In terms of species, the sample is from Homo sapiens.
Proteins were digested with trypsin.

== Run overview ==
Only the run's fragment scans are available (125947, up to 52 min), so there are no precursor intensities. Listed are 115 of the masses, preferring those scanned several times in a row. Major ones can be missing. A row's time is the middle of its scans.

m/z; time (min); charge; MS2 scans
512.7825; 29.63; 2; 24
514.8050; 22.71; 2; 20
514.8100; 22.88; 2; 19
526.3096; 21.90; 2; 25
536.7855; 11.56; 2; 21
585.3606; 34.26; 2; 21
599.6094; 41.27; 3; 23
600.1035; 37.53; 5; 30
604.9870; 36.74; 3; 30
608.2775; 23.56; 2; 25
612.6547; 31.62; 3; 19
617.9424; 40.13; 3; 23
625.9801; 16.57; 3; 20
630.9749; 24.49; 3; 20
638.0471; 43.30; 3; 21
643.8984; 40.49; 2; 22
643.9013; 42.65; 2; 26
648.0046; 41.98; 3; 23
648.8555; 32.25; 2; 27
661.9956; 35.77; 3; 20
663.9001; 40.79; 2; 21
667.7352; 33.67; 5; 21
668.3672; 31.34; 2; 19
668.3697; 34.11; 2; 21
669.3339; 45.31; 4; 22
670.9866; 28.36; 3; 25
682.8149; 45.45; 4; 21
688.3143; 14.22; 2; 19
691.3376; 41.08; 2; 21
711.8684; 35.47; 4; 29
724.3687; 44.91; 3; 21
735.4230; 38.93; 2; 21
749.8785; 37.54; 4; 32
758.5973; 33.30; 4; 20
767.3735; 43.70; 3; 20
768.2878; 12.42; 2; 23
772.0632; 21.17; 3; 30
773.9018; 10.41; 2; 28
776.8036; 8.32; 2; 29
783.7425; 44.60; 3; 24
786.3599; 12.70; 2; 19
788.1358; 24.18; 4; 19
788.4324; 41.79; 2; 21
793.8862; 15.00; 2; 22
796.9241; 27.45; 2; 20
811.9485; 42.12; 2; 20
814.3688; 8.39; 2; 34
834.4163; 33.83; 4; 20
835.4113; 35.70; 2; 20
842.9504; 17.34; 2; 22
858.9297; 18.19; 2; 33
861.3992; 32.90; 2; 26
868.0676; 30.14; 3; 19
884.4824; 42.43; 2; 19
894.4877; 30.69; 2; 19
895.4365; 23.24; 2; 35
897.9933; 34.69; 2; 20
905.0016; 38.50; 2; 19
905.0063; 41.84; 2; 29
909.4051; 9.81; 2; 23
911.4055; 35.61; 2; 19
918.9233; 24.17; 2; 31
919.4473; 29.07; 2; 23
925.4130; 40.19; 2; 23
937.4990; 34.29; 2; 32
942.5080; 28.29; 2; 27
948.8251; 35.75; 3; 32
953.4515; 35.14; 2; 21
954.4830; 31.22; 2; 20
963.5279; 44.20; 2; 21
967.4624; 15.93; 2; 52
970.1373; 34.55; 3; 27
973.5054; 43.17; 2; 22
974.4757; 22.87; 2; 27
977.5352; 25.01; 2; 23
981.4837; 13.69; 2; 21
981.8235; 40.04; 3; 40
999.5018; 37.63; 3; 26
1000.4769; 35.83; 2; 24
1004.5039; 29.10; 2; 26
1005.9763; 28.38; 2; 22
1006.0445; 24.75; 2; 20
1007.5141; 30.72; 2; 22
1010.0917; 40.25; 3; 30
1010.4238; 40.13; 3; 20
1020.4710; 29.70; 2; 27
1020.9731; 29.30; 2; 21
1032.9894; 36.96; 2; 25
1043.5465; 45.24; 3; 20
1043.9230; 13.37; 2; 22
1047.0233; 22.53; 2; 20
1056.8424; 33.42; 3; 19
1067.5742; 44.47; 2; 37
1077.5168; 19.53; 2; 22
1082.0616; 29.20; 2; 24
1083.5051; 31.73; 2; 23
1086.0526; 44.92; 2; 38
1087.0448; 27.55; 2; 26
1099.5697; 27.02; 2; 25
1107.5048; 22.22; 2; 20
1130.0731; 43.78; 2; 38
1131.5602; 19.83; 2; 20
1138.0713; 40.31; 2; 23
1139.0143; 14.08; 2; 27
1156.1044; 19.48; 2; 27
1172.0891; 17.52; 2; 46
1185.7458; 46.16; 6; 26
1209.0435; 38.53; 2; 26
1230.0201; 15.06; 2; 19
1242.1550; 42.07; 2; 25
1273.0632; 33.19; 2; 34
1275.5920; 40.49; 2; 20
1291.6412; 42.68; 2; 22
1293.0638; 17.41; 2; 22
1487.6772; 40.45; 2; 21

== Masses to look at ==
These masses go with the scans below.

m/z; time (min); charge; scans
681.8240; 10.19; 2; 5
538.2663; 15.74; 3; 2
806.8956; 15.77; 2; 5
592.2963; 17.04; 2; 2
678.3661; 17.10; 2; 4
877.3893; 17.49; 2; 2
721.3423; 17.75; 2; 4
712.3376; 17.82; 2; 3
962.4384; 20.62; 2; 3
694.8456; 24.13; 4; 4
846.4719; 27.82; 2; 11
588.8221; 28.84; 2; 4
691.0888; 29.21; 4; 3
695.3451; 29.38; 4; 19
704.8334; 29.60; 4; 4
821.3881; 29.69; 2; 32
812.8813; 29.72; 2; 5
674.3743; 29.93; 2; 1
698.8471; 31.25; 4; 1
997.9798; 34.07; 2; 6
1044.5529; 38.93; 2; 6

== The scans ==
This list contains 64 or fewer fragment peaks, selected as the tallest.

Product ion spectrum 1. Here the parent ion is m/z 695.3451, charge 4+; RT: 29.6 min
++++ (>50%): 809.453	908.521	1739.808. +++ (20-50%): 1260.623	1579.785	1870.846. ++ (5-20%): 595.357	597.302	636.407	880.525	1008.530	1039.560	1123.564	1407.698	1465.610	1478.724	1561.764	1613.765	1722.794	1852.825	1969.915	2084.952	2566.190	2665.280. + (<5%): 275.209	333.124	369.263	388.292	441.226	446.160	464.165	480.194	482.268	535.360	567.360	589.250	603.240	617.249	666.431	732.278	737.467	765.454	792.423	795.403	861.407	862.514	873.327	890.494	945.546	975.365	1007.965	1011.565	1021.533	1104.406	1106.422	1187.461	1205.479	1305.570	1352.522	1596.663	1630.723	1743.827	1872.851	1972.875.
Annotation: 275.209 is y(2) | 333.124 is int. C[+57.0215]TA | 369.263 is b(3) | 388.292 is y(3) | 464.165 is int. MC[+57.0215]TA | 480.194 is int. C[+57.0215]TAF | 535.360 is y(4) | 567.360 is a(5) | 595.357 is b(5) | 636.407 is y(5) | 765.454 is y(6) | 792.423 is b(7)-NH3 | 809.453 is b(7) | 861.407 is y(14)-H2O²⁺ | 880.525 is a(8) | 908.521 is b(8) | 1008.530 is y(8) | 1011.565 is a(9) | 1039.560 is b(9) | 1123.564 is y(9) | 1260.623 is y(10) | 1407.698 is y(11) | 1478.724 is y(12) | 1561.764 is y(13)-H2O | 1579.785 is y(13) | 1722.794 is y(14)-NH3 | 1739.808 is y(14) | 1852.825 is y(15)-H2O | 1870.846 is y(15) | 1969.915 is y(16) | 2084.952 is y(17) | 2566.190 is y(21) | 2665.280 is y(22)
Candidate sequences:
  LVRPEVDVMC[+57.0215]TAFHDNEETFLKK 99%

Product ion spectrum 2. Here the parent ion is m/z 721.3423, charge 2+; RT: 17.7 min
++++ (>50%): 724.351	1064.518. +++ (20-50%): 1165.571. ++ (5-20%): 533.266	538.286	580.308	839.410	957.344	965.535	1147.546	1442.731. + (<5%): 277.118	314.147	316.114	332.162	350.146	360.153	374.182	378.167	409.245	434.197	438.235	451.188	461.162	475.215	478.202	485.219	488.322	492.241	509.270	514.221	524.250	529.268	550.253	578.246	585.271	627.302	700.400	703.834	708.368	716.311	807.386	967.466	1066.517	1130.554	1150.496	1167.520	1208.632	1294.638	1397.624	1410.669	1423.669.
Annotation: 277.118 is b(2) | 360.153 is b(3)-H2O | 378.167 is b(3) | 438.235 is y(3) | 475.215 is b(4) | 485.219 is int. PQMQ | 492.241 is y(4)-NH3 | 509.270 is y(4) | 524.250 is y(9)-NH3²⁺ | 580.308 is y(5) | 585.271 is b(5)-H2O | 708.368 is y(6) | 716.311 is b(6)-H2O | 839.410 is y(7) | 967.466 is y(8) | 1064.518 is y(9) | 1147.546 is y(10)-H2O | 1150.496 is b(10)-NH3 | 1165.571 is y(10) | 1167.520 is b(10) | 1294.638 is y(11)-H2O
Candidate sequences:
  EFTPQMQAAYQK 99%

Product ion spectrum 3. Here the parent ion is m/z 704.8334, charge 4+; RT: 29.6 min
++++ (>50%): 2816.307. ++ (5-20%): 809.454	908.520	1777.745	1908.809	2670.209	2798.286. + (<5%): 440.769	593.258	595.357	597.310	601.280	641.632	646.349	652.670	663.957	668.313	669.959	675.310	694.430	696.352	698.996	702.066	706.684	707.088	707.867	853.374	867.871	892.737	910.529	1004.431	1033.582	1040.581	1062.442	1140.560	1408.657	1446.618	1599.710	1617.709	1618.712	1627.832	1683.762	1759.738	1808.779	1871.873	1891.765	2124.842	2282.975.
Annotation: 593.258 is y(14)³⁺ | 595.357 is b(5) | 669.959 is y(16)³⁺ | 694.430 is b(6) | 809.454 is b(7) | 908.520 is b(8) | 1004.431 is y(16)²⁺ | 1408.657 is precursor²⁺ | 1599.710 is y(13)-H2O | 1617.709 is y(13) | 1618.712 is y(13) iso1 | 1759.738 is y(14)-H2O | 1777.745 is y(14) | 1808.779 is b(15) | 1891.765 is y(15)-NH3 | 1908.809 is y(15) | 2670.209 is b(22) | 2816.307 is precursor
Candidate sequences:
  LVRPEVDVMC[+57.0215]TAFHDNEETFLKK + a potassium ion in place of a proton (+37.956 Da) (site open) 40%
  none of these 60%

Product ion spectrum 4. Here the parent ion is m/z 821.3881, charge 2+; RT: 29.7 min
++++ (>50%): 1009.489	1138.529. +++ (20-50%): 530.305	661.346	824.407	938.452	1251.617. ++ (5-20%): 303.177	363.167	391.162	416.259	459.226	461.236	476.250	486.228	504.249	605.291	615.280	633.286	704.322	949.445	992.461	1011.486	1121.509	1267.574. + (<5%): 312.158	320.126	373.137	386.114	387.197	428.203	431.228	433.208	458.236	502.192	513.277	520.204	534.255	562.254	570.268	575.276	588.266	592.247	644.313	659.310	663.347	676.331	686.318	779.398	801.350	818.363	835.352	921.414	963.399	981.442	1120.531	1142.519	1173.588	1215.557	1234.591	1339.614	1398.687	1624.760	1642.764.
Annotation: 303.177 is y(2) | 320.126 is int. GDF | 363.167 is a(4) | 391.162 is b(4) | 416.259 is y(3) | 433.208 is int. GDFL | 476.250 is a(5) | 486.228 is b(5)-H2O | 504.249 is b(5) | 513.277 is y(4)-NH3 | 530.305 is y(4) | 605.291 is a(6) | 615.280 is b(6)-H2O | 633.286 is b(6) | 644.313 is y(5)-NH3 | 661.346 is y(5) | 676.331 is a(7) | 686.318 is b(7)-H2O | 704.322 is b(7) | 801.350 is b(8)-NH3 | 818.363 is b(8) | 824.407 is y(6) | 921.414 is y(7)-NH3 | 938.452 is y(7) | 981.442 is b(9) | 992.461 is y(8)-NH3 | 1009.489 is y(8) | 1120.531 is y(9)-H2O | 1121.509 is y(9)-NH3 | 1138.529 is y(9) | 1234.591 is y(10)-NH3 | 1251.617 is y(10) | 1339.614 is b(12) | 1398.687 is y(11)
Candidate sequences:
  AGDFLEANYMNLQR 99%

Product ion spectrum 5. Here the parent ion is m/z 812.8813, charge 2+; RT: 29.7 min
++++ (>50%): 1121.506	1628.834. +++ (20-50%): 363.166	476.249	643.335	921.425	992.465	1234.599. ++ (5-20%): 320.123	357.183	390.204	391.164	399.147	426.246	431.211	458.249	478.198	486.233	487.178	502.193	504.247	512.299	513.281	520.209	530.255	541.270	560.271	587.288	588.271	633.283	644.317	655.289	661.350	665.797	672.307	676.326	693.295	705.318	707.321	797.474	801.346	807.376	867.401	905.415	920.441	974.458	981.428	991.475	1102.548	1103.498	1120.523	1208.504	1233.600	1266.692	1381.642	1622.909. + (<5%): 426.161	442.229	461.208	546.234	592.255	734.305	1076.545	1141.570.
Annotation: 320.123 is int. GDF | 363.166 is a(4) | 390.204 is int. FLE | 391.164 is b(4) | 461.208 is y(7)²⁺ | 476.249 is a(5) | 486.233 is b(5)-H2O | 504.247 is b(5) | 513.281 is y(4) | 633.283 is b(6) | 644.317 is y(5) | 801.346 is b(8)-NH3 | 807.376 is y(6) | 921.425 is y(7) | 981.428 is b(9) | 992.465 is y(8) | 1103.498 is y(9)-H2O | 1121.506 is y(9) | 1234.599 is y(10) | 1381.642 is y(11)
Candidate sequences:
  AGDFLEANYMN[-17.0265]LQR 20%
  AGDFLEANYMNLQ[-17.0265]R 20%
  none of these 60%
The fragments leave the site open.

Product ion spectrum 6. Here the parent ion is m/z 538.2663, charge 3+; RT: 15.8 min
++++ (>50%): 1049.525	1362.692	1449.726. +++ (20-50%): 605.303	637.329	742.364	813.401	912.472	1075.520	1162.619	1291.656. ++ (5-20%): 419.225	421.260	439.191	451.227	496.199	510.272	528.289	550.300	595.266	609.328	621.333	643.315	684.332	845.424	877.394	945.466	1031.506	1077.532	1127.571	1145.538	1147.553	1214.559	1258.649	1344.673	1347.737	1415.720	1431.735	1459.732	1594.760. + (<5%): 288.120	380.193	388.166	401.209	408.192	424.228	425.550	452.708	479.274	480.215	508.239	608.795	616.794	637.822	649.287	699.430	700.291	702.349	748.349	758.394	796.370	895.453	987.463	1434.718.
Annotation: 288.120 is int. SAE | 380.193 is int. ELH | 419.225 is y(4) | 451.227 is int. AELH | 605.303 is y(5) | 637.329 is y(11)-H2O²⁺ | 637.822 is y(11)-NH3²⁺ | 742.364 is y(6) | 796.370 is y(7)-NH3 | 813.401 is y(7) | 912.472 is y(8) | 1049.525 is y(9) | 1162.619 is y(10) | 1291.656 is y(11) | 1344.673 is y(12)-H2O | 1362.692 is y(12) | 1449.726 is y(13)
Candidate sequences:
  YSAELHVAHWNSAK 99%

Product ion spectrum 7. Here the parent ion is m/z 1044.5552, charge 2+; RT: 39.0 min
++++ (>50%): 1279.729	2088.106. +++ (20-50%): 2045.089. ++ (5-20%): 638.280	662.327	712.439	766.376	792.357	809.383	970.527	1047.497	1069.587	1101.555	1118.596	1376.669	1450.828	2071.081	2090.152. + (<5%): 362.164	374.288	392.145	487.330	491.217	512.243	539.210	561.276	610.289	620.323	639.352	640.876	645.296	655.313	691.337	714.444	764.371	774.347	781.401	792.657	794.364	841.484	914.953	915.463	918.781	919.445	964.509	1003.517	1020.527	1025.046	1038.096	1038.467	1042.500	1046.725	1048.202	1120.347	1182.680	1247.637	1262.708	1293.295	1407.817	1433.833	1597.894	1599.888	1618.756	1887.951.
Annotation: 362.164 is b(3) | 392.145 is int. FDE | 487.330 is y(4) | 491.217 is b(4) | 610.289 is a(5) | 638.280 is b(5) | 712.439 is y(6) | 792.357 is b(6)-NH3 | 809.383 is b(6) | 841.484 is y(7) | 914.953 is b(15)²⁺ | 970.527 is y(8) | 1069.587 is y(9) | 1101.555 is b(9)-NH3 | 1118.596 is b(9) | 1182.680 is y(10) | 1247.637 is b(10) | 1262.708 is y(11)-NH3 | 1279.729 is y(11) | 1376.669 is b(11) | 1450.828 is y(12) | 1597.894 is y(13) | 2088.106 is precursor
Candidate sequences:
  VFDEFK[+43.0058]PLVEEPQNLIK 90%

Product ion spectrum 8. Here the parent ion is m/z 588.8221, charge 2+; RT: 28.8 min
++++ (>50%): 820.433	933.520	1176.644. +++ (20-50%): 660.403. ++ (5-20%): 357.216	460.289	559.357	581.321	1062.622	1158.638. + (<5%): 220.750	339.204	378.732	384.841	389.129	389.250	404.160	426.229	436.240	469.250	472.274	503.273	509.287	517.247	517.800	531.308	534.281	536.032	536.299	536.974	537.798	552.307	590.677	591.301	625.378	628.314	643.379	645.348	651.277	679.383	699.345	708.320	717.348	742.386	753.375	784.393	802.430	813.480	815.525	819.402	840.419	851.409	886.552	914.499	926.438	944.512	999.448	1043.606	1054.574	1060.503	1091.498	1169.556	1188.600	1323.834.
Annotation: 339.204 is b(3)-H2O | 357.216 is b(3) | 389.250 is y(3) | 460.289 is y(4) | 517.247 is b(4) | 531.308 is y(9)²⁺ | 559.357 is y(5) | 643.379 is y(6)-NH3 | 660.403 is y(6) | 699.345 is b(6)-H2O | 802.430 is y(7)-H2O | 820.433 is y(7) | 933.520 is y(8) | 1043.606 is y(9)-H2O | 1176.644 is precursor
Candidate sequences:
  DKLC[+57.0215]TVATLR 99%

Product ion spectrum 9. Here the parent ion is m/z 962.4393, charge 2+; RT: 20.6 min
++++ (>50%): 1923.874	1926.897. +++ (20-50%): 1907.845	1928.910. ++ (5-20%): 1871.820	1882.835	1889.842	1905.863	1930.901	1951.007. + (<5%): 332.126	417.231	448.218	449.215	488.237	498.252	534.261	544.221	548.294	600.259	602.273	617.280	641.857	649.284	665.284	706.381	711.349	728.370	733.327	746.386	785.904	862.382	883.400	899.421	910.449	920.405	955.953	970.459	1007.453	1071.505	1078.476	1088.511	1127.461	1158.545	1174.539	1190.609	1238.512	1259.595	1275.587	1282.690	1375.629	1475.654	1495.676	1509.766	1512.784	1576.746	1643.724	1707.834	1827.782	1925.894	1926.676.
Annotation: 449.215 is b(4) | 548.294 is y(4) | 665.284 is b(6) | 711.349 is y(5) | 862.382 is y(15)²⁺ | 970.459 is y(8) | 1071.505 is y(9) | 1158.545 is y(10) | 1259.595 is y(11) | 1475.654 is y(13) | 1576.746 is y(14) | 1923.874 is precursor
Candidate sequences:
  VTM[+15.9949]TTDTSTSTAYMELR 90%

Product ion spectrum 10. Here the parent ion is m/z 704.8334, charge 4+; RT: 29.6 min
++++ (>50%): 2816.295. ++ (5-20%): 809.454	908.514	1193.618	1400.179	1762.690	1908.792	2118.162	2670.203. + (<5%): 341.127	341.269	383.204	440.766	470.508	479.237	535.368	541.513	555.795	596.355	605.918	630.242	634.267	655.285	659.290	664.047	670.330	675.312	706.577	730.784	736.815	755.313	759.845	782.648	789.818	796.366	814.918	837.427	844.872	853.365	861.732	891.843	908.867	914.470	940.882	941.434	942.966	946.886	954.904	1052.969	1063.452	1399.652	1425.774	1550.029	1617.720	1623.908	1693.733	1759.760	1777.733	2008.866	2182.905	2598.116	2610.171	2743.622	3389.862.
Annotation: 341.269 is a(3) | 383.204 is int. RPE | 535.368 is y(4) | 809.454 is b(7) | 908.514 is b(8) | 954.904 is y(15)²⁺ | 1617.720 is y(13) | 1759.760 is y(14)-H2O | 1777.733 is y(14) | 1908.792 is y(15) | 2670.203 is b(22) | 2816.295 is precursor
Candidate sequences:
  LVRPEVDVMC[+57.0215]TAFHDNEETFLKK plus a potassium ion in place of a proton (+37.956 Da), site not determined 40%
  none of these 60%

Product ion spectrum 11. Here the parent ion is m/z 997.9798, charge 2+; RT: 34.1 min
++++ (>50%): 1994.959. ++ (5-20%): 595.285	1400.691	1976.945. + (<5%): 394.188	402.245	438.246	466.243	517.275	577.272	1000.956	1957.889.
Annotation: 402.245 is y(3) | 438.246 is a(4) | 466.243 is b(4) | 517.275 is y(4) | 577.272 is b(5)-H2O | 595.285 is b(5) | 1400.691 is y(11) | 1994.959 is precursor
Candidate sequences:
  THNLEPYFESFIN[+0.9840]NLR 80%
  THNLEPYFESFINN[+0.9840]LR 5%
The fragments leave the site open.

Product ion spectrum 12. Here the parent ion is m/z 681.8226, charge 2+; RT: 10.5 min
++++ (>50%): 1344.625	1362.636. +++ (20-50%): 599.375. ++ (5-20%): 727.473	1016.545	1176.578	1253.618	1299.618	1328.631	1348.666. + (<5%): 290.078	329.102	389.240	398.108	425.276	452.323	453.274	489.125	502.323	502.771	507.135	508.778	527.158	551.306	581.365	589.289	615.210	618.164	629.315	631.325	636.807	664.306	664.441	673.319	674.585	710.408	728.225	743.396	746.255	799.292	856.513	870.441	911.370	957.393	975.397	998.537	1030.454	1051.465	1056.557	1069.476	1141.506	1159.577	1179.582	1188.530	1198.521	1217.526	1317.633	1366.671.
Annotation: 389.240 is y(3) | 452.323 is int. KPLL | 453.274 is int. PLLE | 489.125 is b(3)-H2O | 502.323 is y(4) | 507.135 is b(3) | 508.778 is y(8)²⁺ | 581.365 is y(5)-H2O | 599.375 is y(5) | 618.164 is b(4)-H2O | 673.319 is precursor-NH3²⁺ | 727.473 is y(6) | 746.255 is b(5)-H2O | 856.513 is y(7) | 957.393 is b(7)-NH3 | 998.537 is y(8)-H2O | 1016.545 is y(8) | 1069.476 is b(8)-H2O | 1176.578 is y(9) | 1198.521 is b(9)-H2O | 1362.636 is precursor
Candidate sequences:
  [+57.0215]-EC[+57.0215]C[+57.0215]EKPLLEK 60%
  E[+57.0215]C[+57.0215]C[+57.0215]EKPLLEK 30%
The fragments leave the site open.

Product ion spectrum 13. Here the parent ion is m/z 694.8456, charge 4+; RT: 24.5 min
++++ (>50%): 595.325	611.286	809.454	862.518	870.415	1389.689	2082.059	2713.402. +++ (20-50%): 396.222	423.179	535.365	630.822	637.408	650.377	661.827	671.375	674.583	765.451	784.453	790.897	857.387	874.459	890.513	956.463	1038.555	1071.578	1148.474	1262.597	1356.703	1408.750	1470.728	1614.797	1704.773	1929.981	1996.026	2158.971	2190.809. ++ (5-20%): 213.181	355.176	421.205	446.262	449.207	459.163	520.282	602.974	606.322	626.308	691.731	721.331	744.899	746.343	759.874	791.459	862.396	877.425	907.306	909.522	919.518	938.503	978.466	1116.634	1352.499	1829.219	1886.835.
Annotation: 396.222 is b(7)²⁺ | 535.365 is y(4) | 630.822 is y(10)²⁺ | 765.451 is y(6) | 791.459 is b(7) | 862.518 is a(8) | 870.415 is y(14)²⁺ | 877.425 is b(22)³⁺ | 890.513 is b(8) | 1389.689 is y(11)-H2O | 1886.835 is y(15)
Candidate sequences:
  LVRPE[-18.0106]VDVM[+15.9949]C[+57.0215]TAFHDNEETFLKK 15%
  LVRPEVD[-18.0106]VM[+15.9949]C[+57.0215]TAFHDNEETFLKK 15%
  none of these 70%
The fragments leave the site open.

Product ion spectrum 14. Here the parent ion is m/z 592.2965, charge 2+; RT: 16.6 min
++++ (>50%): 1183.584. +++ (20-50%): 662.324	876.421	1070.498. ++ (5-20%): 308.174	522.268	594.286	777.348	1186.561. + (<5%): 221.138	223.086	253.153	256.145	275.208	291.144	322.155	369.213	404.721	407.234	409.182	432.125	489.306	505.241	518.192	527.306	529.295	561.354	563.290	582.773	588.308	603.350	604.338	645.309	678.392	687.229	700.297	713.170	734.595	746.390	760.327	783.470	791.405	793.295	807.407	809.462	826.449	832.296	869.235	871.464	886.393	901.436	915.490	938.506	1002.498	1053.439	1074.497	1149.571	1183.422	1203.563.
Annotation: 308.174 is b(2) | 407.234 is b(3) | 409.182 is int. H[+57.0215]VD | 505.241 is b(8)²⁺ | 522.268 is b(4) | 645.309 is y(5)-NH3 | 662.324 is y(5) | 760.327 is y(6)-NH3 | 777.348 is y(6) | 876.421 is y(7) | 1070.498 is y(8) | 1183.584 is precursor
Candidate sequences:
  LH[+57.0215]VDPENFR 85%
  none of these 15%

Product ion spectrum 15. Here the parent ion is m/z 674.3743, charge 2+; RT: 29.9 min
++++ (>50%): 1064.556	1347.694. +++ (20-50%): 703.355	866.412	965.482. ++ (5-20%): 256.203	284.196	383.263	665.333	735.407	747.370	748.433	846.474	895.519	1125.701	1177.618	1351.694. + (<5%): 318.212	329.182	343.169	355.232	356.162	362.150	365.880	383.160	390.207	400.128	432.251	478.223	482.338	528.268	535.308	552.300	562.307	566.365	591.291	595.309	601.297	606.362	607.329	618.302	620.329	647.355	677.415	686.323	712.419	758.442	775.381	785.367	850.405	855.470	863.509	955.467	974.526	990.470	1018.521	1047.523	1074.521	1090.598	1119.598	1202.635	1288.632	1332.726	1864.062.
Annotation: 256.203 is a(2) | 284.196 is b(2) | 383.263 is b(3) | 965.482 is y(7) | 1047.523 is y(8)-NH3 | 1064.556 is y(8) | 1177.618 is y(9)
Candidate sequences:
  [+57.0215]-LLVHQRMHTR 35%
  none of these 65%

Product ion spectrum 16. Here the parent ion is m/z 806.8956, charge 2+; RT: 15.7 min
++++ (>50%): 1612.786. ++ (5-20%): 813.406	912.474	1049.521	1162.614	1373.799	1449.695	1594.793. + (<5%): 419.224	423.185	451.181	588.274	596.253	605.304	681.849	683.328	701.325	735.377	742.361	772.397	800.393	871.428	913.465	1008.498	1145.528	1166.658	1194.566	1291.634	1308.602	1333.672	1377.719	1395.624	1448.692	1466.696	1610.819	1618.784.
Same neutral mass as scan 6, in a different charge state and at about the same time. Shared peaks include scan 6's y(5), y(6), y(7), y(8), y(9), y(10), y(11) and y(13).
Annotation: 419.224 is y(4) | 423.185 is a(4) | 451.181 is b(4) | 588.274 is y(5)-NH3 | 605.304 is y(5) | 681.849 is y(12)²⁺ | 683.328 is b(6)-H2O | 701.325 is b(6) | 742.361 is y(6) | 772.397 is a(7) | 800.393 is b(7) | 813.406 is y(7) | 871.428 is b(8) | 912.474 is y(8) | 1008.498 is b(9) | 1049.521 is y(9) | 1162.614 is y(10) | 1194.566 is b(10) | 1291.634 is y(11) | 1308.602 is b(11) | 1395.624 is b(12) | 1448.692 is b(13)-H2O | 1449.695 is y(13) | 1466.696 is b(13) | 1612.786 is precursor
Candidate sequences:
  YSAELHVAHWNSAK 99%

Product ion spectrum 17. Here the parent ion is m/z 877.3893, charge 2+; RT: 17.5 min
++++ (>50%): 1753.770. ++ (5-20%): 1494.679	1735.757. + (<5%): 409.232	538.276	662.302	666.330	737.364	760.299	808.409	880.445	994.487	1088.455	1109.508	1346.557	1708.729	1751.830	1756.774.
Annotation: 409.232 is y(3) | 538.276 is y(4) | 666.330 is y(5) | 737.364 is y(6) | 760.299 is b(7) | 808.409 is y(7) | 994.487 is y(8) | 1088.455 is b(10) | 1109.508 is y(9) | 1494.679 is y(12) | 1753.770 is precursor
Candidate sequences:
  TGTPC[+57.0215]QDWAAQEPHR 99%

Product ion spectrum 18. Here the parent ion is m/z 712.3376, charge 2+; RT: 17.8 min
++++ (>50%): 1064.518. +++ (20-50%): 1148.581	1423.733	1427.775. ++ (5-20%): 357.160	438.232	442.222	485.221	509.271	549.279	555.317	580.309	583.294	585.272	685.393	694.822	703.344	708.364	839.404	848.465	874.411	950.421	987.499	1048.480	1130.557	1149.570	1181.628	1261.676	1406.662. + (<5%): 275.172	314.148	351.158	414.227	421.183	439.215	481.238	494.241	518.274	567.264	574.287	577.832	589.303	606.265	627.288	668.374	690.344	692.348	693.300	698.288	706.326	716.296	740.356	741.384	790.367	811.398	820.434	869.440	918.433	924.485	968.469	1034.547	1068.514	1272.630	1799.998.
Relative to scan 2, the neutral mass is about 18.01 Da lighter. Shared peaks include that scan's y(3), y(4), y(5), y(6), y(7) and y(9).
Annotation: 275.172 is y(2) | 357.160 is int. PQM | 438.232 is y(3) | 509.271 is y(4) | 567.264 is b(5)-H2O | 574.287 is y(10)-H2O²⁺ | 580.309 is y(5) | 583.294 is y(10)²⁺ | 585.272 is b(5) | 627.288 is int. PQMQAA | 698.288 is b(6)-H2O | 703.344 is precursor-H2O²⁺ | 708.364 is y(6) | 716.296 is b(6) | 839.404 is y(7) | 950.421 is y(8)-NH3 | 1064.518 is y(9)
Candidate sequences:
  [-18.0106]-EFTPQMQAAYQK 70%
  none of these 30%

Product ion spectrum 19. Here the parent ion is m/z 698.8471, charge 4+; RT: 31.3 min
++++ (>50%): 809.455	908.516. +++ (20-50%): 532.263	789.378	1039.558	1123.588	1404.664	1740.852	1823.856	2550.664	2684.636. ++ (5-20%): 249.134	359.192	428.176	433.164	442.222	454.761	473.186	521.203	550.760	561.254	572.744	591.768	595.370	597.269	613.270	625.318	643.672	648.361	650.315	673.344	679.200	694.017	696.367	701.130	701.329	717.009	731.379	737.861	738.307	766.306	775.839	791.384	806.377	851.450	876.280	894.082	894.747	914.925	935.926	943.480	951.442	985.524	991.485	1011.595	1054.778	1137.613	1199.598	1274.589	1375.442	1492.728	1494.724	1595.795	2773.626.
Annotation: no ion series assigned
Candidate sequences: not identified

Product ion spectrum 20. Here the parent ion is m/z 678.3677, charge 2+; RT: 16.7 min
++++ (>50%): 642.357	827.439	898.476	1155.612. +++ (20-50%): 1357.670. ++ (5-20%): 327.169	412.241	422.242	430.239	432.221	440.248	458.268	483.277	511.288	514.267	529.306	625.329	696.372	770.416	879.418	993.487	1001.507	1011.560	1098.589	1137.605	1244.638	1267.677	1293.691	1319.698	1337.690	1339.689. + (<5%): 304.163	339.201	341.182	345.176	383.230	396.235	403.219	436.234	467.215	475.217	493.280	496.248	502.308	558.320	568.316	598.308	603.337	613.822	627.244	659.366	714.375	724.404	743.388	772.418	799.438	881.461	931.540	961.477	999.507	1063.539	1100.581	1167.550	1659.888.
Annotation: 304.163 is y(2) | 327.169 is b(4)-H2O | 339.201 is int. QPL | 345.176 is b(4) | 432.221 is y(3) | 440.248 is b(5)-H2O | 458.268 is b(5) | 511.288 is b(6)-H2O | 568.316 is b(7)-H2O | 625.329 is y(5)-NH3 | 642.357 is y(5) | 696.372 is b(8)-H2O | 714.375 is b(8) | 770.416 is y(6) | 827.439 is y(7) | 898.476 is y(8) | 1011.560 is y(9) | 1098.589 is y(10) | 1137.605 is y(11)-H2O | 1155.612 is y(11)
Candidate sequences:
  TVGSLAGQPLQER 99%

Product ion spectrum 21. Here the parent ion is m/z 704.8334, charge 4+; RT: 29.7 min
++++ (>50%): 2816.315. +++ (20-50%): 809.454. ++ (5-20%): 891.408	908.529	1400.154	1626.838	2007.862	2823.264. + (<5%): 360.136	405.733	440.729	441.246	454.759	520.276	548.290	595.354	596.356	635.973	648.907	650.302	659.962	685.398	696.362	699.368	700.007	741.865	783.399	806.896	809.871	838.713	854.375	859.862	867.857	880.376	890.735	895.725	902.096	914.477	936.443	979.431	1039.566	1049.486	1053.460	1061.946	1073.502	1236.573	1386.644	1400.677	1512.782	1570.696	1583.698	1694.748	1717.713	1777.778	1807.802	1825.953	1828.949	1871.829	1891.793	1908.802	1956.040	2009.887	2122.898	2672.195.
Annotation: 454.759 is b(8)²⁺ | 520.276 is b(9)²⁺ | 595.354 is b(5) | 809.454 is b(7) | 880.376 is y(14)-H2O²⁺ | 890.735 is b(22)³⁺ | 908.529 is b(8) | 1039.566 is b(9) | 1053.460 is y(17)-NH3²⁺ | 1061.946 is y(17)²⁺ | 1777.778 is y(14) | 1891.793 is y(15)-NH3 | 1908.802 is y(15) | 2007.862 is y(16) | 2122.898 is y(17) | 2816.315 is precursor
Candidate sequences:
  LVRPEVDVMC[+57.0215]TAFHDNEETFLKK + a potassium ion in place of a proton (+37.956 Da) (site open) 40%
  none of these 60%

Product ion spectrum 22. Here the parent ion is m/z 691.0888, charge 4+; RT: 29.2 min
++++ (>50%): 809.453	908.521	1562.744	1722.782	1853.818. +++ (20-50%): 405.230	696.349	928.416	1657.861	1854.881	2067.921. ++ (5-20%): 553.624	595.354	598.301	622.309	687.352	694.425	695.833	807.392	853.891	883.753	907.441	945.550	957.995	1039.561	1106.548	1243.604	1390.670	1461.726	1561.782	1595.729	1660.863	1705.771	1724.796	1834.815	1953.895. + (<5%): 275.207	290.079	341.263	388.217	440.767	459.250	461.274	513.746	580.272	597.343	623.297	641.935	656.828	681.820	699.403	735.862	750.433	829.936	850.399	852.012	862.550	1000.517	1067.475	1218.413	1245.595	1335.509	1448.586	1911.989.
Against scan 1, the neutral mass is about 17.03 Da lighter. Shared peaks include that scan's b(5), b(7), b(8), b(9) and y(2). Shifted by that mass: that scan's y(9) to 1106.548, y(10) to 1243.604, y(11) to 1390.670, y(12) to 1461.726, y(13) to 1562.744.
Annotation: 275.207 is y(2) | 341.263 is a(3) | 405.230 is b(7)²⁺ | 595.354 is b(5) | 622.309 is y(10)²⁺ | 623.297 is b(16)³⁺ | 694.425 is b(6) | 695.833 is y(11)²⁺ | 809.453 is b(7) | 850.399 is y(21)³⁺ | 908.521 is b(8) | 1039.561 is b(9) | 1106.548 is y(9) | 1243.604 is y(10) | 1390.670 is y(11) | 1461.726 is y(12) | 1562.744 is y(13) | 1705.771 is y(14)-NH3 | 1722.782 is y(14) | 1853.818 is y(15) | 2067.921 is y(17)
Candidate sequences:
  LVRPEVDVMC[+57.0215]TAFHDN[-17.0265]EETFLKK 65%
  none of these 35%

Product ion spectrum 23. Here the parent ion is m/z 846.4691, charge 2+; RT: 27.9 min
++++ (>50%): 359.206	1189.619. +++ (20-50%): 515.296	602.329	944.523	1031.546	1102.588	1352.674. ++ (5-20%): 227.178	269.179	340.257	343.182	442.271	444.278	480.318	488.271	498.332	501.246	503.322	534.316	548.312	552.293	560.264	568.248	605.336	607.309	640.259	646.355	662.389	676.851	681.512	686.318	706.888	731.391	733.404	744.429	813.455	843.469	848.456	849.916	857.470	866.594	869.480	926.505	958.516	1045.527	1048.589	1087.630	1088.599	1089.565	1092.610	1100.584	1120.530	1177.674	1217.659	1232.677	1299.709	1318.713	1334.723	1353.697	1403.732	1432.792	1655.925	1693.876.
Annotation: no ion series assigned
Candidate sequences: no reliable match

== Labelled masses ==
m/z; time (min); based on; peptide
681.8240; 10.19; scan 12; [+57.0215]-EC[+57.0215]C[+57.0215]EKPLLEK (site uncertain)
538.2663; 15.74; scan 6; YSAELHVAHWNSAK
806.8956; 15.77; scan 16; YSAELHVAHWNSAK
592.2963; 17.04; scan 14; LH[+57.0215]VDPENFR
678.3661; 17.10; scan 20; TVGSLAGQPLQER
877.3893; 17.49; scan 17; TGTPC[+57.0215]QDWAAQEPHR
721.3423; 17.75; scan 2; EFTPQMQAAYQK
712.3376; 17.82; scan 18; [-18.0106]-EFTPQMQAAYQK (uncertain)
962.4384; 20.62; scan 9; VTM[+15.9949]TTDTSTSTAYMELR
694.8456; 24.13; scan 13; LVRPE[-18.0106]VDVM[+15.9949]C[+57.0215]TAFHDNEETFLKK (only a guess)
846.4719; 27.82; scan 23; unlabelled
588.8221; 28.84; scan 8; DKLC[+57.0215]TVATLR
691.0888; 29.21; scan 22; LVRPEVDVMC[+57.0215]TAFHDN[-17.0265]EETFLKK (uncertain)
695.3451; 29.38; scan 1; LVRPEVDVMC[+57.0215]TAFHDNEETFLKK
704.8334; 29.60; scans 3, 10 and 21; LVRPEVDVMC[+57.0215]TAFHDNEETFLKK and a potassium ion in place of a proton (+37.956 Da), position not fixed by the fragments (only a guess)
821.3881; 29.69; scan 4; AGDFLEANYMNLQR
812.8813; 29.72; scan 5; AGDFLEANYMN[-17.0265]LQR (only a guess)
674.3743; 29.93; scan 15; [+57.0215]-LLVHQRMHTR (only a guess)
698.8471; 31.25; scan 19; unlabelled
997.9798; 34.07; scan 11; THNLEPYFESFIN[+0.9840]NLR (site uncertain)
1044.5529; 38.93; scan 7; VFDEFK[+43.0058]PLVEEPQNLIK